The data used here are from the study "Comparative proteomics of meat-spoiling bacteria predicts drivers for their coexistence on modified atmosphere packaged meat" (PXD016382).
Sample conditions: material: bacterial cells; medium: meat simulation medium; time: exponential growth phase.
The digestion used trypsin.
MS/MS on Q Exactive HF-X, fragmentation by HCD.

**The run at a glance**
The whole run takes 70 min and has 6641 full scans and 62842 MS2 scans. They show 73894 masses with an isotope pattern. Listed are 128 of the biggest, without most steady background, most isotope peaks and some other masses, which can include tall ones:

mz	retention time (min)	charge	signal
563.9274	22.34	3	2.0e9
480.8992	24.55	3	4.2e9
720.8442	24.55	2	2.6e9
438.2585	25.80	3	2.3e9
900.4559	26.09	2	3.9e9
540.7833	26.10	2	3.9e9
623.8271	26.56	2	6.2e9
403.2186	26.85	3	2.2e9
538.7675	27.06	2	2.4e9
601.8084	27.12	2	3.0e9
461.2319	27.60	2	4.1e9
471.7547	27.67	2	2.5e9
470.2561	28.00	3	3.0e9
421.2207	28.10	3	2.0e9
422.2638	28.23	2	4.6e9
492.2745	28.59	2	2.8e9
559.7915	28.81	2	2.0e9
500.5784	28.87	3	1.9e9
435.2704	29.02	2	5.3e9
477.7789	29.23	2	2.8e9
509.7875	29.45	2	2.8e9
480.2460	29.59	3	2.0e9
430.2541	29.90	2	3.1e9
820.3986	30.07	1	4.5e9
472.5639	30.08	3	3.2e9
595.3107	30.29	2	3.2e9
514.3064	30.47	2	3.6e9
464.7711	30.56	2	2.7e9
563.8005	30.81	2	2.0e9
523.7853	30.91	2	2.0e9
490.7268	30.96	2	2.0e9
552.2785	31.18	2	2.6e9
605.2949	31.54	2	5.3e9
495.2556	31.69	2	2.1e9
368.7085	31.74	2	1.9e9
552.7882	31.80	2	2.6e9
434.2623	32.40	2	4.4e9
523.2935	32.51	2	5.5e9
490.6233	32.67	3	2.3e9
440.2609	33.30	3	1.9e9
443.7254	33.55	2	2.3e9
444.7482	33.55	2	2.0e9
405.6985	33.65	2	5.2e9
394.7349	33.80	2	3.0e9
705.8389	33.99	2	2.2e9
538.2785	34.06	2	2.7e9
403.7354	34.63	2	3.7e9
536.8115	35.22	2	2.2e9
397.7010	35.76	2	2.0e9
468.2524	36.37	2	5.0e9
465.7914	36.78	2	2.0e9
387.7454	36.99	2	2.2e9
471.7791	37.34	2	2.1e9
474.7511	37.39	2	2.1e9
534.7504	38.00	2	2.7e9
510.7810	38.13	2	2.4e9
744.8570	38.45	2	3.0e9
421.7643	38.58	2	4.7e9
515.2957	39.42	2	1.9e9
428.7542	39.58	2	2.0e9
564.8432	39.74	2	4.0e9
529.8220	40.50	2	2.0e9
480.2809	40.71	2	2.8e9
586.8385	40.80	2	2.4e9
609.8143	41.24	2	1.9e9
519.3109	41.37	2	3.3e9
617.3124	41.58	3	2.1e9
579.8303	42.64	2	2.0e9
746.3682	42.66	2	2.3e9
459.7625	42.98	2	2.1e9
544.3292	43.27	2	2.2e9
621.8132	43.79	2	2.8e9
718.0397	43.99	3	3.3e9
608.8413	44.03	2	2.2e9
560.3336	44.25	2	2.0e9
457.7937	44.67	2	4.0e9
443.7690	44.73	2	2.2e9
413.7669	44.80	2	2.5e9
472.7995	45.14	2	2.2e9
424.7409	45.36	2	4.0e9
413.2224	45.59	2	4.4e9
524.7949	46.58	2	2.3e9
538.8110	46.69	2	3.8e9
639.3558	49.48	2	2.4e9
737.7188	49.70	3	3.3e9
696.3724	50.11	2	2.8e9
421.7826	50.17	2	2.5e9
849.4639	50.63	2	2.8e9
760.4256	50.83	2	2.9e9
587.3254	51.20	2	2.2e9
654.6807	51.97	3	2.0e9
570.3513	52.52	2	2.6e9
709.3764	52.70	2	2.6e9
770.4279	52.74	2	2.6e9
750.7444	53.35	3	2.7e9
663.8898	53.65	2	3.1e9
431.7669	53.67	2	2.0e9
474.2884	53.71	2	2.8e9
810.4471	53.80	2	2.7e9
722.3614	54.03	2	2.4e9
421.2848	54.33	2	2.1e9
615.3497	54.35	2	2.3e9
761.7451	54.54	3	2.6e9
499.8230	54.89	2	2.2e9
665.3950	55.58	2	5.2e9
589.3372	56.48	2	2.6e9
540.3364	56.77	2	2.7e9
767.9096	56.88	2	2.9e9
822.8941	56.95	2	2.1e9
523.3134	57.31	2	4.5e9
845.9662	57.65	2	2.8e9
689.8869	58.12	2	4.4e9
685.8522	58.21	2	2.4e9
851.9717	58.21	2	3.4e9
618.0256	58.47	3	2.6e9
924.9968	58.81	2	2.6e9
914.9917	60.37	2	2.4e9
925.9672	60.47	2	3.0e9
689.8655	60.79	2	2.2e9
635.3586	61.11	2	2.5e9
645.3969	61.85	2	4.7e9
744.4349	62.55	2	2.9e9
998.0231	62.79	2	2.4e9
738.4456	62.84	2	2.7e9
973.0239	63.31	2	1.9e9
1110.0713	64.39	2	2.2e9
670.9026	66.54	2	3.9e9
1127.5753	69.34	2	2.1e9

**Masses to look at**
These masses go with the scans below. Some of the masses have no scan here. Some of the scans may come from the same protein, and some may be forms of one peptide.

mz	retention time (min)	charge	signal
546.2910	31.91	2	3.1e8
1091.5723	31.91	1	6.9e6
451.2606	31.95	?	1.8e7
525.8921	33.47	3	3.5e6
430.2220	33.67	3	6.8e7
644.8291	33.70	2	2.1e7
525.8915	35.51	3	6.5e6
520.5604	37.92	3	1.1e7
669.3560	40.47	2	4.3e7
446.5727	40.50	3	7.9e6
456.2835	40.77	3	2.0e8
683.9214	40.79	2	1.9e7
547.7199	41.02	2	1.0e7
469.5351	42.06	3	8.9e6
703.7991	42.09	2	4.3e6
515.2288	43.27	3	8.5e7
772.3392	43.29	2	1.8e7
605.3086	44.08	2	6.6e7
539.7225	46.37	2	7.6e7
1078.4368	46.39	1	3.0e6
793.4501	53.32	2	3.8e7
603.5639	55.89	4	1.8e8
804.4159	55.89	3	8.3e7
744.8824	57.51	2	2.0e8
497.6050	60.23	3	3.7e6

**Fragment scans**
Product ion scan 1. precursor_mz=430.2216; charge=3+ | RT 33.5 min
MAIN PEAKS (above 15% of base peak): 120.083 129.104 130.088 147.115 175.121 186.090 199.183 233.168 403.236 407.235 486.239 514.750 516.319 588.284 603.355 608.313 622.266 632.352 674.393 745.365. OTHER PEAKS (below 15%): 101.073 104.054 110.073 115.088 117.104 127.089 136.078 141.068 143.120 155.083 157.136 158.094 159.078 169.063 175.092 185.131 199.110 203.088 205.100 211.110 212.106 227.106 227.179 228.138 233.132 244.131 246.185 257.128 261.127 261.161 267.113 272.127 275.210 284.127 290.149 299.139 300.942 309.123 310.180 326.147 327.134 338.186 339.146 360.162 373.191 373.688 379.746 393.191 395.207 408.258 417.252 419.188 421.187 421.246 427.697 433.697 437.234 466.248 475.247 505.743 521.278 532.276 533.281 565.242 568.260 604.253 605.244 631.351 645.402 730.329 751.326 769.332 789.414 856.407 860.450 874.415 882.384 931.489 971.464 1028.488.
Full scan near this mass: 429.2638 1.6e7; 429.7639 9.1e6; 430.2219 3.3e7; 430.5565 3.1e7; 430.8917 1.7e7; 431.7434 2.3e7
Peak labels: immonium H at 110.073, immonium F at 120.083, internal GP-CO at 127.089, y1-H2O at 129.104, y1-NH3 at 130.088, immonium Y at 136.078, y1 at 147.115, internal GP at 155.083, internal PE-CO at 199.110, internal FG at 205.100, internal NP at 212.106, internal PE at 227.106, internal PY-CO at 233.132, a2 at 233.168, internal PY at 261.127, b2 at 261.161, internal EH at 267.113, internal GPE at 284.127, internal SNP at 299.139, y2 at 310.180, internal HSN at 339.146, y6++ at 373.191, y3 at 407.235, internal GPEH at 421.187, y8++ at 486.239, y9-H2O++ at 505.743, y9++ at 514.750, y4 at 521.278, internal PEHSN at 565.242, y10++ at 588.284, y5 at 608.313, y6 at 745.365, y7-H2O at 856.407, y7 at 874.415, y8 at 971.464, y9 at 1028.488
Peptide matches:
1. LFGPEHSNPYK 99%
From: Histidine--tRNA ligase (hisS, A0AAW9JWI3)
Likely co-fragmented peptide: ANASILDR [z=2] - y1 at 175.121, b2 at 186.090, b3 at 257.128, y2 at 290.149, y3 at 403.236, y4 at 516.319, y5 at 603.355, y6 at 674.393

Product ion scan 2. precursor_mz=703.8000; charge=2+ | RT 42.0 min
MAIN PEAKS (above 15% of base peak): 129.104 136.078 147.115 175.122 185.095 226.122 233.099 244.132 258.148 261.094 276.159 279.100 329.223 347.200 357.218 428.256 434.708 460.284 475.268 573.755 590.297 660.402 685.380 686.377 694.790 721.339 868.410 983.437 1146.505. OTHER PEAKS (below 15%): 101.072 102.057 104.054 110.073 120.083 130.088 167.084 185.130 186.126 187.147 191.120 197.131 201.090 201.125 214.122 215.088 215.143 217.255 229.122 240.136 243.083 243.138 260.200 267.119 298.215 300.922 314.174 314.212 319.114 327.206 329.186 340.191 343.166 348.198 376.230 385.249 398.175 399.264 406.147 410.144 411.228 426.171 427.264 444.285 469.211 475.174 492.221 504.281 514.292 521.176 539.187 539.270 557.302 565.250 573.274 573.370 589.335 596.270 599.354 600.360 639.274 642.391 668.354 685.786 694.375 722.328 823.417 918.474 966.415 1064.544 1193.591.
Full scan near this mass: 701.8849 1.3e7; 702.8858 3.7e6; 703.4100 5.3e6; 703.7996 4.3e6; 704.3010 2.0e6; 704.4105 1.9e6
Peak labels: a1 at 102.057, immonium M at 104.054, immonium F at 120.083, immonium Y at 136.078, y1 at 175.122, a2 at 233.099, b2-H2O at 243.083, b2 at 261.094, b3-H2O at 406.147, internal MYD at 410.144, internal YDF at 426.171, y7++ at 434.708, y4 at 475.268, y8++ at 492.221, b4-H2O at 521.176, b4 at 539.187, y5-NH3 at 573.274, y9++ at 573.755, y5 at 590.297, y10++ at 639.274, precursor-H2O++ at 694.790, y6 at 721.339, y7 at 868.410, y8-NH3 at 966.415, y8 at 983.437, y9 at 1146.505
Peptide matches:
1. EMYDFMDKGDR 99%
From: Histidine--tRNA ligase (hisS, A0AAW9JWI3)

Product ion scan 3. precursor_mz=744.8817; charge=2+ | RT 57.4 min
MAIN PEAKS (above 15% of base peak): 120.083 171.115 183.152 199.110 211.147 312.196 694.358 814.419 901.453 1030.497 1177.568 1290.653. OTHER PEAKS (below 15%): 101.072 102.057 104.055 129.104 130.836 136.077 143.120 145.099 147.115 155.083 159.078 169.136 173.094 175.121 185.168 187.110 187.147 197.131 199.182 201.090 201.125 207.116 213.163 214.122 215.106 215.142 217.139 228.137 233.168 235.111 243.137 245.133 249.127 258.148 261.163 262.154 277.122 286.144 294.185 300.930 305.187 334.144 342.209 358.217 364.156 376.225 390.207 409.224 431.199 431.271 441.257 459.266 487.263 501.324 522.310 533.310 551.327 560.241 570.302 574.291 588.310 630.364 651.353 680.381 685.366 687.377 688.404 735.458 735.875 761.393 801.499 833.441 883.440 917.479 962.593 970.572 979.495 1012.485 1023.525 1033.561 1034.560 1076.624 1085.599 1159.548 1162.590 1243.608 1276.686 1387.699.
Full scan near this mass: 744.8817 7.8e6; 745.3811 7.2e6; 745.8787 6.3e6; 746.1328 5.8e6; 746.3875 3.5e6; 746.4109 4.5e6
Peak labels: immonium E at 102.057, immonium F at 120.083, immonium Y at 136.077, a2 at 171.115, y1 at 175.121, internal PI-CO at 183.152, b2 at 199.110, internal FS-CO at 207.116, internal PI at 211.147, internal EL-CO at 215.142, internal IF-CO at 233.168, internal FS at 235.111, internal EL at 243.137, internal FE-CO at 249.127, internal IF at 261.163, y2 at 262.154, internal FE at 277.122, b3-H2O at 294.185, b3 at 312.196, internal PIF at 358.217, internal FES at 364.156, internal IFE at 390.207, y3 at 409.224, a4 at 431.271, b4-H2O at 441.257, b4 at 459.266, internal PIFE at 487.263, y4 at 522.310, b5-H2O at 570.302, internal PIFES at 574.291, b5 at 588.310, y5 at 651.353, y11++ at 694.358, precursor-H2O++ at 735.875, y6 at 814.419, y7-H2O at 883.440, y7 at 901.453, y8-H2O at 1012.485, y8 at 1030.497, y9-H2O at 1159.548, y9 at 1177.568, y10 at 1290.653, y11 at 1387.699
Peptide matches:
1. TPIFESYELFSR 99%
From: Histidine--tRNA ligase (hisS, A0AAW9JWI3)

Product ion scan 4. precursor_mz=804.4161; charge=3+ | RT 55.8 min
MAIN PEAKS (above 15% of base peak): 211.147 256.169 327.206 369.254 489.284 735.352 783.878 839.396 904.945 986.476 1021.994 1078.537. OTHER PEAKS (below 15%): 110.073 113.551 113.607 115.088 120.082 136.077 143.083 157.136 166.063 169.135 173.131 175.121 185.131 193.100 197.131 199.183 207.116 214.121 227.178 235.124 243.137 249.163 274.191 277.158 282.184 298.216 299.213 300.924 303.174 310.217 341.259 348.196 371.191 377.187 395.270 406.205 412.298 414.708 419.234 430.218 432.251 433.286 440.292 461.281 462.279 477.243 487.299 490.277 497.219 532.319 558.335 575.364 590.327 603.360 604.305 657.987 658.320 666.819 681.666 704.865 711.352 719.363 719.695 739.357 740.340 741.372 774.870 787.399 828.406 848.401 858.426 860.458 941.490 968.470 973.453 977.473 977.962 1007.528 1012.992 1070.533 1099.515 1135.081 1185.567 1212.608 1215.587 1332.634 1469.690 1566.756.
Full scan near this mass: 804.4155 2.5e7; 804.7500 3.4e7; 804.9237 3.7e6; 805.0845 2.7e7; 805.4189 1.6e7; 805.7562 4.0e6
Peak labels: immonium H at 110.073, a2 at 115.088, immonium F at 120.082, immonium Y at 136.077, b2 at 143.083, internal AL-CO at 157.136, y1 at 175.121, internal AL at 185.131, internal LI-CO at 199.183, internal LI at 227.178, internal PH at 235.124, internal LE at 243.137, internal YL-CO at 249.163, b3 at 256.169, y2 at 274.191, internal YL at 277.158, internal ALI at 298.216, a4 at 341.259, internal IAY at 348.196, b4 at 369.254, y6++ at 371.191, internal YLE at 406.205, a5 at 412.298, y7++ at 414.708, b5 at 440.292, internal LIAY at 461.281, internal AYLE at 477.243, y4 at 489.284, internal PHFD at 497.219, a6 at 575.364, b6 at 603.360, y11++ at 666.819, y18+++ at 719.363, y18+++ iso1 at 719.695, y12++ at 735.352, y6 at 741.372, y13-H2O++ at 774.870, y13++ at 783.878, y7 at 828.406, y14-H2O++ at 839.396, y14++ at 848.401, y15++ at 904.945, y8 at 941.490, y16-H2O++ at 977.473, y16-NH3++ at 977.962, y16++ at 986.476, y17-H2O++ at 1012.992, y17++ at 1021.994, y9 at 1070.533, y18++ at 1078.537, y19++ at 1135.081, y10 at 1185.567, y11 at 1332.634, y12 at 1469.690, y13 at 1566.756
Peptide matches:
1. AALIAYLEPHFDELSHDSQVR 99%
From: Histidine--tRNA ligase (hisS, A0AAW9JWI3)
Likely co-fragmented peptide: SIPVIMGC[Carbamidomethyl]YGIGVSR [z=2] - b8 at 858.426, y9 at 968.470, y10 at 1099.515, y11 at 1212.608

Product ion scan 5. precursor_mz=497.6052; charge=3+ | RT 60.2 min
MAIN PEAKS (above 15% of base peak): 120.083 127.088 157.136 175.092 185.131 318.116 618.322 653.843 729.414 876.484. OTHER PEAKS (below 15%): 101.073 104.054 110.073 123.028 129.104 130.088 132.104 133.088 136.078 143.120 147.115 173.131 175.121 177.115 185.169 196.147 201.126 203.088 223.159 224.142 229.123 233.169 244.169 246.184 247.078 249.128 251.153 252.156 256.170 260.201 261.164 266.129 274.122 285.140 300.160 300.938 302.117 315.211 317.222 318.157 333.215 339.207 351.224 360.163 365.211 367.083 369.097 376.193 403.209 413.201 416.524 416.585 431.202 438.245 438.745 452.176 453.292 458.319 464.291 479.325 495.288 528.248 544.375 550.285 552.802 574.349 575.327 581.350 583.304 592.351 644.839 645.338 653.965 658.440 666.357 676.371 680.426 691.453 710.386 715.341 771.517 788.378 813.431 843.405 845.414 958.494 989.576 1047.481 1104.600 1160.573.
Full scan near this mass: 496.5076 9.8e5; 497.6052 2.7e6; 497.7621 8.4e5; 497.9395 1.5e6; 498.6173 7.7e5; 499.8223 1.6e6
Peak labels: immonium Q at 101.073, immonium M at 104.054, immonium H at 110.073, immonium F at 120.083, y1-H2O at 129.104, y1-NH3 at 130.088, y1 at 147.115, a2 at 157.136, internal AM-CO at 175.092, b2 at 185.131, internal DL-CO at 201.126, internal AM at 203.088, internal DL at 229.123, internal LF-CO at 233.169, internal MD at 247.078, b3 at 256.170, y2 at 260.201, internal LF at 261.164, internal HQ at 266.129, internal FH at 285.140, y3 at 317.222, internal AMD at 318.116, internal MDL at 360.163, y6++ at 365.211, internal DLF at 376.193, internal FHQ at 413.201, internal LAMD at 431.202, y7++ at 438.745, y4 at 464.291, y8++ at 495.288, y9++ at 552.802, y5-NH3 at 575.327, y5 at 592.351, y10++ at 618.322, y11-H2O++ at 644.839, y11-H2O++ iso1 at 645.338, y11++ at 653.843, y12++ at 710.386, y6 at 729.414, y7 at 876.484, y8 at 989.576, y9 at 1104.600
Peptide matches:
1. ALAMDLFHQFGLK 99%
From: Histidine--tRNA ligase (hisS, A0AAW9JWI3)

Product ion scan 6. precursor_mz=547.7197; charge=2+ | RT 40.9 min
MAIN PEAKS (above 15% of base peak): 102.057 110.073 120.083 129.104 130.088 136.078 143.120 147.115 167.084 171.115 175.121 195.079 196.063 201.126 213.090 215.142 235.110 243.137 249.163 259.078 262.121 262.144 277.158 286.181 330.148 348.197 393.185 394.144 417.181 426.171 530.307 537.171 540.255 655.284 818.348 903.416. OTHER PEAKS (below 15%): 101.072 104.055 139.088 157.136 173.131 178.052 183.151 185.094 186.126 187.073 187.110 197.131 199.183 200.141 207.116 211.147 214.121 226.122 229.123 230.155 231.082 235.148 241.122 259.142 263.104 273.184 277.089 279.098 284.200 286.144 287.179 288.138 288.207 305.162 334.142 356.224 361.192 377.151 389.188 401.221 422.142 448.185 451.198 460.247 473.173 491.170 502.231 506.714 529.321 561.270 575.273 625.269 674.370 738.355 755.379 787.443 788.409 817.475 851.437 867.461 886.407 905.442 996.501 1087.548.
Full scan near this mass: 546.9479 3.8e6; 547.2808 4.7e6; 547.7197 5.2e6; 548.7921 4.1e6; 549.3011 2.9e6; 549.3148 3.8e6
Peak labels: a1 at 102.057, immonium M at 104.055, immonium F at 120.083, y1-H2O at 129.104, y1-NH3 at 130.088, immonium Y at 136.078, y1 at 147.115, b2-CH4SO at 213.090, b2-H2O at 259.078, y4-NH3++ at 262.121, y2 at 262.144, b2 at 277.089, y3 at 393.185, b3-H2O at 422.142, internal YDF at 426.171, b4-H2O at 537.171, y4 at 540.255, y5 at 655.284, y6 at 818.348
Peptide matches:
1. EM[Oxidation]YDFMDK 99%
From: Histidine--tRNA ligase (hisS, A0AAW9JWI3)
Likely co-fragmented peptide: IELITDSM[Oxidation]R [z=2] - y1 at 175.121, b2 at 243.137, b3 at 356.224, y5 at 625.269, y6 at 738.355, y7 at 851.437

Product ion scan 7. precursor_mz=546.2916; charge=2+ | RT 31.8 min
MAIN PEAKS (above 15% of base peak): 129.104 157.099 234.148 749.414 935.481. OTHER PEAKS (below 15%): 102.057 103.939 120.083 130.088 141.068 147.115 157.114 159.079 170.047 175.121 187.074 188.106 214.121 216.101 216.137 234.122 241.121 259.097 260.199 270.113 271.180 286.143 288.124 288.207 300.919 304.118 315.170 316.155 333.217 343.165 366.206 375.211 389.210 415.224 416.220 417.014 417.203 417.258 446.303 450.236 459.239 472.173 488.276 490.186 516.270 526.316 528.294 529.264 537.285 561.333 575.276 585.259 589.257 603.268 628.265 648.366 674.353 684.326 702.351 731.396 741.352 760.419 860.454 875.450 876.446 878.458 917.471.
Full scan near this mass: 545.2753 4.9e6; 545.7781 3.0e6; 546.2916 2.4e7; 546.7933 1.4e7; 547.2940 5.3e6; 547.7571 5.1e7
Peak labels: immonium E at 102.057, a2 at 129.104, y1-NH3 at 130.088, y1 at 147.115, b2 at 157.099, internal GE-CO at 159.079, internal GE at 187.074, b3 at 214.121, y2-H2O at 216.137, y2 at 234.148, internal GET-H2O at 270.113, internal VGE at 286.143, internal GET at 288.124, internal TSD at 304.118, a4 at 315.170, internal SDI at 316.155, y3 at 333.217, b4 at 343.165, y7-H2O++ at 366.206, y7++ at 375.211, internal SDIV at 415.224, internal TSDI at 417.203, y4 at 446.303, y9-H2O++ at 459.239, precursor-H2O++ at 537.285, y5 at 561.333, b7-H2O at 628.265, y6 at 648.366, b8-H2O at 741.352, y7 at 749.414, y8-H2O at 860.454, y8 at 878.458, y9-H2O at 917.471, y9 at 935.481
Peptide matches:
1. GVGETSDIVSK 99%
From: Histidine--tRNA ligase (hisS, A0AAW9JWI3)

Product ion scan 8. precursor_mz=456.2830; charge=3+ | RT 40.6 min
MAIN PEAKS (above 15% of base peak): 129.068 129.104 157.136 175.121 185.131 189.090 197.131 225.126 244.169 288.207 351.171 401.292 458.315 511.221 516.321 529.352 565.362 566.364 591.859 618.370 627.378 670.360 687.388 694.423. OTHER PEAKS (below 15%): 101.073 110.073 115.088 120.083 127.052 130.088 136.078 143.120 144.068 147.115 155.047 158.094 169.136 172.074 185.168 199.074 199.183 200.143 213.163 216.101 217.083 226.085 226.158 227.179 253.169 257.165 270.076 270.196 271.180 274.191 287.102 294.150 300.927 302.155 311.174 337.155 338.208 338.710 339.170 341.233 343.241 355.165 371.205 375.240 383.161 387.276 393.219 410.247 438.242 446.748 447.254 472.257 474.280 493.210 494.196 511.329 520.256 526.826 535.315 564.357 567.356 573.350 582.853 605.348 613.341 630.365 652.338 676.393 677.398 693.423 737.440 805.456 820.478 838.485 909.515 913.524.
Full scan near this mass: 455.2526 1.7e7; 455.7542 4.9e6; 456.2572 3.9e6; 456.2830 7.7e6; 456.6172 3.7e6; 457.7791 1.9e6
Peak labels: a2 at 157.136, y1-NH3 at 158.094, y1 at 175.121, b2 at 185.131, y2-NH3 at 257.165, y2 at 274.191, internal ALR at 341.233, y3 at 387.276, y4 at 458.315, y5 at 529.352, y10++ at 535.315, y11-H2O++ at 582.853, y11++ at 591.859, y12-H2O++ at 618.370, y12++ at 627.378, b7 at 737.440, b8-H2O at 820.478, b8 at 838.485, y9 at 913.524
Peptide matches:
1. LALRPEGTAAIVR 99%
From: Histidine--tRNA ligase (hisS, A0AAW9JWI3)

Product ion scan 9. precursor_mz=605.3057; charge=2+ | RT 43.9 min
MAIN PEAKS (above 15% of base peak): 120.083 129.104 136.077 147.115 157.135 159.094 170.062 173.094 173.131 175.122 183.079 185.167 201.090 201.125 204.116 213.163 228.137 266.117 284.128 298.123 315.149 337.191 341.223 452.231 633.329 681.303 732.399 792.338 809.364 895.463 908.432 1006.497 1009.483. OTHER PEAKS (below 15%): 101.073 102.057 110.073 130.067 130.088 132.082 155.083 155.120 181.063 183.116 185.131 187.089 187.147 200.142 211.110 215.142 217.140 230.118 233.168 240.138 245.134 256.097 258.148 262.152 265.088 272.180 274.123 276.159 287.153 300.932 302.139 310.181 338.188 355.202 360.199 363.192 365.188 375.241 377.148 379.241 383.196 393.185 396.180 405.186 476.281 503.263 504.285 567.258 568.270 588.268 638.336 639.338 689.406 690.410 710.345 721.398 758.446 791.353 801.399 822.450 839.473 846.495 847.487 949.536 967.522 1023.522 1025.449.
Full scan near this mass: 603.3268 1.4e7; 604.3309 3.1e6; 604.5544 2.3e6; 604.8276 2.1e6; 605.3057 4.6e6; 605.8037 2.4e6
Peak labels: immonium Q at 101.073, immonium E at 102.057, immonium Y at 136.077, immonium W at 159.094, y1 at 175.122, y2 at 262.152, a2 at 287.153, b2-NH3 at 298.123, b2 at 315.149, y3 at 375.241, y8-H2O++ at 503.263, y4 at 504.285, y5 at 633.329, y6 at 732.399, y7 at 895.463, y8-NH3 at 1006.497, y8 at 1023.522
Peptide matches:
1. WQYVEEISR 99%
From: Histidine--tRNA ligase (hisS, A0AAW9JWI3)

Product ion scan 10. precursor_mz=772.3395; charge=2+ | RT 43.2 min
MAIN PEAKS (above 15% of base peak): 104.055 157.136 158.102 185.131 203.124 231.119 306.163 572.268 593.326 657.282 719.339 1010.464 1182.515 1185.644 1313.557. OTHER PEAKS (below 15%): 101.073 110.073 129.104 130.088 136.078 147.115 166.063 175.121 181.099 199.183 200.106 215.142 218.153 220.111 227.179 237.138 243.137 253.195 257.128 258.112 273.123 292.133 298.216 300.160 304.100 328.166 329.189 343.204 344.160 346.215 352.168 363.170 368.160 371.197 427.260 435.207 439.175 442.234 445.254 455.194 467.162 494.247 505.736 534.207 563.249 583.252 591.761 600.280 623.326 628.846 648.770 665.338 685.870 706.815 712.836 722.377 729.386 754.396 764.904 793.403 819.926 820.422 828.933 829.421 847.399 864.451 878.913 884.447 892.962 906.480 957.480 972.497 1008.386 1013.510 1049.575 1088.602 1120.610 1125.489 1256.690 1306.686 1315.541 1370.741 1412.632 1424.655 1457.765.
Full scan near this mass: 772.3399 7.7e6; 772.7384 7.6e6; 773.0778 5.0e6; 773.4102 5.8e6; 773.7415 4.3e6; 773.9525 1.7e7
Peak labels: immonium Q at 101.073, immonium M at 104.055, immonium H at 110.073, immonium Y at 136.078, y1 at 175.121, a2 at 203.124, b2 at 231.119, internal YQ at 292.133, internal MGD at 304.100, y2 at 306.163, y3 at 435.207, y7++ at 505.736, b5 at 534.207, y8++ at 563.249, y4 at 572.268, y9-NH3++ at 583.252, y9++ at 591.761, y10-NH3++ at 648.770, y10++ at 657.282, y11++ at 706.815, y5 at 719.339, y6 at 847.399, y7 at 1010.464, y8 at 1125.489, y9 at 1182.515, y10 at 1313.557, y11 at 1412.632
Peptide matches:
1. MVMGDYQFHEMR 99%
From: Histidine--tRNA ligase (hisS, A0AAW9JWI3)

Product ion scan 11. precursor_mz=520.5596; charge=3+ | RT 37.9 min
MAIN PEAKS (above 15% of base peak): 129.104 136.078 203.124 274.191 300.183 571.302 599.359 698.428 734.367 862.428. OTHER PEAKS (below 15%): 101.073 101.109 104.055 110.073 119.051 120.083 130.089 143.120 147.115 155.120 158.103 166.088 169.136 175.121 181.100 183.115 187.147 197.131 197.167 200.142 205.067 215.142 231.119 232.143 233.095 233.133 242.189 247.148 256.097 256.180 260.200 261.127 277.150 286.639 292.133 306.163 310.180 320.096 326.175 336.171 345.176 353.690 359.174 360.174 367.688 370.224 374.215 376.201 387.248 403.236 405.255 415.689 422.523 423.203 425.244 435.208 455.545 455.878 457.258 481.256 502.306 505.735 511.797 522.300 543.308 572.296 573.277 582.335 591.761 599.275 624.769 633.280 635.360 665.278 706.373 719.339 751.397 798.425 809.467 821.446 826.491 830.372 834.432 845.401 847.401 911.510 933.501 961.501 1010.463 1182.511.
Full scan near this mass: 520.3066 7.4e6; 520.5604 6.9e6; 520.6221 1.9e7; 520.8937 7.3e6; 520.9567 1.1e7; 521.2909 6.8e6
Against scan 10, the neutral mass is about 15.99 Da heavier. Recurring here: that scan's y2, y3, y5, y6, y7, y7++, y9 and y9++. Moved by the same mass, divided by the ion's charge: that scan's y10++ to 665.278.
Peak labels: immonium Q at 101.073, immonium M at 104.055, immonium H at 110.073, immonium F at 120.083, immonium Y at 136.078, y1 at 175.121, a2 at 203.124, b2 at 231.119, y4++ at 286.639, y2 at 306.163, internal M[Oxidation]GD at 320.096, y5++ at 360.174, y6-NH3++ at 415.689, y3 at 435.208, y7++ at 505.735, y9++ at 591.761, y10-CH4SO++ at 633.280, y10++ at 665.278, y5 at 719.339, y6-NH3 at 830.372, y6 at 847.401, y7 at 1010.463, y9 at 1182.511
Peptide matches:
1. MVM[Oxidation]GDYQFHEMR 99%
From: Histidine--tRNA ligase (hisS, A0AAW9JWI3)
Likely co-fragmented peptide: RVGGSNYQVPVEVR [z=3] - b2 at 256.180, y2 at 274.191, b4 at 370.224, y3 at 403.236, b5 at 457.258, y4 at 502.306, b6 at 571.302, y5 at 599.359, y6 at 698.428, b7 at 734.367, y7 at 826.491, b8 at 862.428, b9 at 961.501

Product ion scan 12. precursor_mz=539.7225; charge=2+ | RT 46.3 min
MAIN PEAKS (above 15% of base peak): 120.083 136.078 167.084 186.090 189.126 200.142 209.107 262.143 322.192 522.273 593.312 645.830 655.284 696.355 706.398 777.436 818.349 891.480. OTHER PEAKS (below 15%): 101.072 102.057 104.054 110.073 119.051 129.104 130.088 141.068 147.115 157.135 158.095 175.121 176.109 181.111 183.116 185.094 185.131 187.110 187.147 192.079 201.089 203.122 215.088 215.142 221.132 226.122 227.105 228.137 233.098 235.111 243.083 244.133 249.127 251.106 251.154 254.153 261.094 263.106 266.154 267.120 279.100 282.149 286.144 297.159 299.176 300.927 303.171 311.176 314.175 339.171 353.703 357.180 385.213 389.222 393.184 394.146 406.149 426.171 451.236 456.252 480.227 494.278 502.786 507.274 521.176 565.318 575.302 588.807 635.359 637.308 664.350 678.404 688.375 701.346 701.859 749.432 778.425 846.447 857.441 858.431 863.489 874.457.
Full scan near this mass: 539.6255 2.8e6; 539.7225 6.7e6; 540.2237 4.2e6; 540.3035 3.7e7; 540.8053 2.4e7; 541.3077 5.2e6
Relative to scan 6, this peptide measures about 15.99 Da lighter. Recurring here: scan 6's y1, y2, y3, y5 and y6. Moved by the same mass: that scan's b2 to 261.094.
Peak labels: a1 at 102.057, immonium M at 104.054, immonium F at 120.083, y1-H2O at 129.104, y1-NH3 at 130.088, immonium Y at 136.078, y1 at 147.115, a2 at 233.098, b2-H2O at 243.083, y2-H2O at 244.133, b2 at 261.094, y2 at 262.143, y3 at 393.184, internal DFM at 394.146, b3-H2O at 406.149, internal YDF at 426.171, b4-H2O at 521.176, y5 at 655.284, y6 at 818.349
Peptide matches:
1. EMYDFMDK 98%
From: Histidine--tRNA ligase (hisS, A0AAW9JWI3)
Likely co-fragmented peptide: AHLEAAIANLG [z=2] - y2 at 189.126, b2 at 209.107, y3 at 303.171, b3 at 322.192, b4 at 451.236, b5 at 522.273, b6 at 593.312, b7 at 706.398, b8 at 777.436, b9 at 891.480

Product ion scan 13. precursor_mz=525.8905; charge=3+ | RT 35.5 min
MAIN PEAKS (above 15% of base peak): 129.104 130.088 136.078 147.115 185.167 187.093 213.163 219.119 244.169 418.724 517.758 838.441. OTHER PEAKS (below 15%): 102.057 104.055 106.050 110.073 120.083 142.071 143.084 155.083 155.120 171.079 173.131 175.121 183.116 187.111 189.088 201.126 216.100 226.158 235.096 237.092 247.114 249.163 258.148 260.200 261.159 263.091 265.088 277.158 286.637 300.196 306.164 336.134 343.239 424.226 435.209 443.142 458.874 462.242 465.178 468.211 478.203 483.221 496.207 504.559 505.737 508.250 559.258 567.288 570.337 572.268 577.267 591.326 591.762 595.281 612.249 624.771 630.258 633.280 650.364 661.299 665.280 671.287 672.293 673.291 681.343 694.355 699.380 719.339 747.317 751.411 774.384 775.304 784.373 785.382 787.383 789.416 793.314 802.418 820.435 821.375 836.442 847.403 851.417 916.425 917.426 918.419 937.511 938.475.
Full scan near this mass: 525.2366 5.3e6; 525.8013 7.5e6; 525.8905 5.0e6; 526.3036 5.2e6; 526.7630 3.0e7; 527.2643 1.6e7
Compared with scan 11, the neutral mass is about 15.99 Da heavier. The peaks in common include that scan's y2, y3, y4++, y5, y6, y7++, y9++ and y10++. Moved by the same mass: scan 11's b2 to 247.114.
Peak labels: immonium E at 102.057, immonium M at 104.055, immonium H at 110.073, immonium F at 120.083, immonium Y at 136.078, y1 at 175.121, b2-CH4SO at 183.116, a2 at 219.119, b2 at 247.114, y4++ at 286.637, y2 at 306.164, y3 at 435.209, precursor-CH4SO+++ at 504.559, y7++ at 505.737, y4 at 572.268, y9++ at 591.762, y10-CH4SO++ at 633.280, y10++ at 665.280, y5 at 719.339, y6 at 847.403
Peptide matches:
1. M[Oxidation]VM[Oxidation]GDYQFHEMR 90%
From: Histidine--tRNA ligase (hisS, A0AAW9JWI3)
Likely co-fragmented peptide: ESHEFYLK [z=2] - y1 at 147.115, y2 at 260.200, y4 at 570.337, b5 at 630.258, y5 at 699.380, y6 at 836.442

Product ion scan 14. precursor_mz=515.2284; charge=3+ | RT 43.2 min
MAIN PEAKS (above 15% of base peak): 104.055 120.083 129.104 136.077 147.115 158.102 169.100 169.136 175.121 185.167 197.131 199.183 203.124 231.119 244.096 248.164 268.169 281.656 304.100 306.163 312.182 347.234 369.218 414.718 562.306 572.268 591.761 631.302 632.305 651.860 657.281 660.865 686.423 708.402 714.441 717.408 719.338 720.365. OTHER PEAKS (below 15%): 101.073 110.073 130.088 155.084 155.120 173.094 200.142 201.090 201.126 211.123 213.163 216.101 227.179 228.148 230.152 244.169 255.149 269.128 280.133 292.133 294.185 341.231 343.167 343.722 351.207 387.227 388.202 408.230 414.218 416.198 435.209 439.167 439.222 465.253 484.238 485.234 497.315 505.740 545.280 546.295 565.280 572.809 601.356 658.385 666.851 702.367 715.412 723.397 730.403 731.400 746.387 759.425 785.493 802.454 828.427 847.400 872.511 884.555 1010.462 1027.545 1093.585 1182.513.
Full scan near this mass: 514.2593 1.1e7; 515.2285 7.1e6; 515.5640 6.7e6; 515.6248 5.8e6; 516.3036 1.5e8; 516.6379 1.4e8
The same neutral mass as scan 10, in a different charge state and at about the same time. Shared peaks include scan 10's y4, y5, y6, y7, y7++, y9, y9++ and y10++.
Peak labels: immonium Q at 101.073, immonium M at 104.055, immonium H at 110.073, immonium F at 120.083, immonium Y at 136.077, y1 at 175.121, a2 at 203.124, b2 at 231.119, internal MGD at 304.100, y2 at 306.163, y3 at 435.209, y7++ at 505.740, y4 at 572.268, y9++ at 591.761, y10++ at 657.281, y5 at 719.338, y6 at 847.400, y7 at 1010.462, y9 at 1182.513
Peptide matches:
1. MVMGDYQFHEMR 99%
From: Histidine--tRNA ligase (hisS, A0AAW9JWI3)

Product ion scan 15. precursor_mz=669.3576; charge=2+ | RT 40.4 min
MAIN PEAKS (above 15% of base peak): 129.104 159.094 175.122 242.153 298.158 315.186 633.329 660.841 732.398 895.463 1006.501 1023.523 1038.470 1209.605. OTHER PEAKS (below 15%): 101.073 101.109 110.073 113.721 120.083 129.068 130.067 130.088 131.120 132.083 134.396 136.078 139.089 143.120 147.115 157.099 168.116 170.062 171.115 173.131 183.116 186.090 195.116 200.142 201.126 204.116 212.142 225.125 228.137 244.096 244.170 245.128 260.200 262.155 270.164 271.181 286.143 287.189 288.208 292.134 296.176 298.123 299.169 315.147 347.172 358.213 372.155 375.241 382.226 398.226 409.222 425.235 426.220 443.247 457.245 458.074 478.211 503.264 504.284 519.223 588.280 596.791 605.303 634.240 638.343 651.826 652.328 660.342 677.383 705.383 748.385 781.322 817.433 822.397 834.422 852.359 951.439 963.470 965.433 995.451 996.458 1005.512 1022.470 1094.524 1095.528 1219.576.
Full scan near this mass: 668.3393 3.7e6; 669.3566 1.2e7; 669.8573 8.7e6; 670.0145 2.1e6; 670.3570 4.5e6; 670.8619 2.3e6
Relative to scan 9, the neutral mass is about 128.10 Da heavier. Shared peaks include that scan's y1, y2, y3, y4, y5, y6, y7 and y8. Moved by the same mass: that scan's b2 to 443.247 (b3 here).
Peak labels: immonium Q at 101.073, a1 at 101.109, immonium Y at 136.078, immonium W at 159.094, internal IS-CO at 173.131, y1 at 175.122, internal IS-H2O at 183.116, internal IS at 201.126, y2-NH3 at 245.128, y2 at 262.155, a2 at 287.189, internal QY at 292.134, b2-NH3 at 298.158, internal WQ at 315.147, b2 at 315.186, y3-NH3 at 358.213, y3 at 375.241, b3-H2O at 425.235, b3-NH3 at 426.220, b3 at 443.247, y8-H2O++ at 503.264, y4 at 504.284, y9-NH3++ at 596.791, y9++ at 605.303, y5 at 633.329, precursor-NH3++ at 660.841, a5 at 677.383, b5 at 705.383, y6 at 732.398, b6 at 834.422, y7 at 895.463, b7 at 963.470, y8-H2O at 1005.512, y8-NH3 at 1006.501, y8 at 1023.523, y9 at 1209.605
Peptide matches:
1. KWQYVEEISR 99%
From: Histidine--tRNA ligase (hisS, A0AAW9JWI3)
Likely co-fragmented peptide: GADAGLAFDGDGDR [z=2] - b2 at 129.068, b3 at 244.096, y3 at 347.172, b5 at 372.155, y5 at 519.223, y7 at 781.322, y8 at 852.359, y10 at 1022.470

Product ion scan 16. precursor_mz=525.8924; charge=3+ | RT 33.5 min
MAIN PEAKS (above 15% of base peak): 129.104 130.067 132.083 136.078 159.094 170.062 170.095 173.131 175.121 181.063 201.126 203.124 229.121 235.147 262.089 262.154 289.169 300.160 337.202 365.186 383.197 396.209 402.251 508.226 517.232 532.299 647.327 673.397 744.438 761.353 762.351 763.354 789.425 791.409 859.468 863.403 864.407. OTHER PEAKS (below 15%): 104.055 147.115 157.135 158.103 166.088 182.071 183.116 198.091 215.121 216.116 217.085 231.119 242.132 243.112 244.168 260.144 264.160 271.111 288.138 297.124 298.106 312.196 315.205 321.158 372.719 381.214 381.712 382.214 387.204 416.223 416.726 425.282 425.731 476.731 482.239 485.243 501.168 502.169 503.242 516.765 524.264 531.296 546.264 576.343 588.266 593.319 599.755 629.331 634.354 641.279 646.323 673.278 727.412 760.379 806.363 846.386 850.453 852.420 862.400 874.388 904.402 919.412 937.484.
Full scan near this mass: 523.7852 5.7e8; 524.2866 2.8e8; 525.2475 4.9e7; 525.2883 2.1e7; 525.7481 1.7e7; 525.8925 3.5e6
Compared with scan 11, the neutral mass is about 16.00 Da heavier. Recurring here: that scan's b2 and y1. Moved by the same mass, divided by the ion's charge: that scan's y6 to 863.403, y9++ to 599.755, y10++ to 673.278.
Peak labels: immonium M at 104.055, immonium Y at 136.078, y1 at 175.121, a2 at 203.124, b2 at 231.119, y3-CH4SO at 387.204, y4-CH4SO at 524.264, y4 at 588.266, y9++ at 599.755, y10-CH4SO++ at 641.279, y10++ at 673.278, y6 at 863.403
Peptide matches:
1. MVM[Oxidation]GDYQFHEM[Oxidation]R 90%
From: Histidine--tRNA ligase (hisS, A0AAW9JWI3)

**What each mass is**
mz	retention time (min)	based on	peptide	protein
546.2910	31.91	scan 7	GVGETSDIVSK	hisS
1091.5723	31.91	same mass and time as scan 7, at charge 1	GVGETSDIVSK	hisS
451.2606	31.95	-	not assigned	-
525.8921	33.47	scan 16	MVM[Oxidation]GDYQFHEM[Oxidation]R	hisS
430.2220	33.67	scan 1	LFGPEHSNPYK	hisS
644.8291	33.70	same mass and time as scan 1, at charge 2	LFGPEHSNPYK	hisS
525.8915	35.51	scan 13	M[Oxidation]VM[Oxidation]GDYQFHEMR	hisS
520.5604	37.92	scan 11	MVM[Oxidation]GDYQFHEMR	hisS
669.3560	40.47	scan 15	KWQYVEEISR	hisS
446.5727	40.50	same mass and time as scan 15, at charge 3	KWQYVEEISR	hisS
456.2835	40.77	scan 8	LALRPEGTAAIVR	hisS
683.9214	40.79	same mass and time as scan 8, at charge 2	LALRPEGTAAIVR	hisS
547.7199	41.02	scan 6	EM[Oxidation]YDFMDK	hisS
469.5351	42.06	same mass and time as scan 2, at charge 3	EMYDFMDKGDR	hisS
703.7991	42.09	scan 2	EMYDFMDKGDR	hisS
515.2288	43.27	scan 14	MVMGDYQFHEMR	hisS
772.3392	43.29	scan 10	MVMGDYQFHEMR	hisS
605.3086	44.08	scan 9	WQYVEEISR	hisS
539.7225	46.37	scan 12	EMYDFMDK	hisS
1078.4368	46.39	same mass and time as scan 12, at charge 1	EMYDFMDK	hisS
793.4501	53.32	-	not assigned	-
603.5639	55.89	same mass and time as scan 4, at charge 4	AALIAYLEPHFDELSHDSQVR	hisS
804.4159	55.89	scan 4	AALIAYLEPHFDELSHDSQVR	hisS
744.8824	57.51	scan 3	TPIFESYELFSR	hisS
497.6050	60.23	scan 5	ALAMDLFHQFGLK	hisS

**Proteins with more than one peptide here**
- Scans 1, 2, 3, 4, 5, 6, 7, 8, 9, 10, 11, 12, 13, 14, 15 and 16: 11 peptides of Histidine--tRNA ligase (hisS, A0AAW9JWI3). These scans cover residues 19-74, 76-88, 95-105, 147-159 and 179-199 of its 441 residues.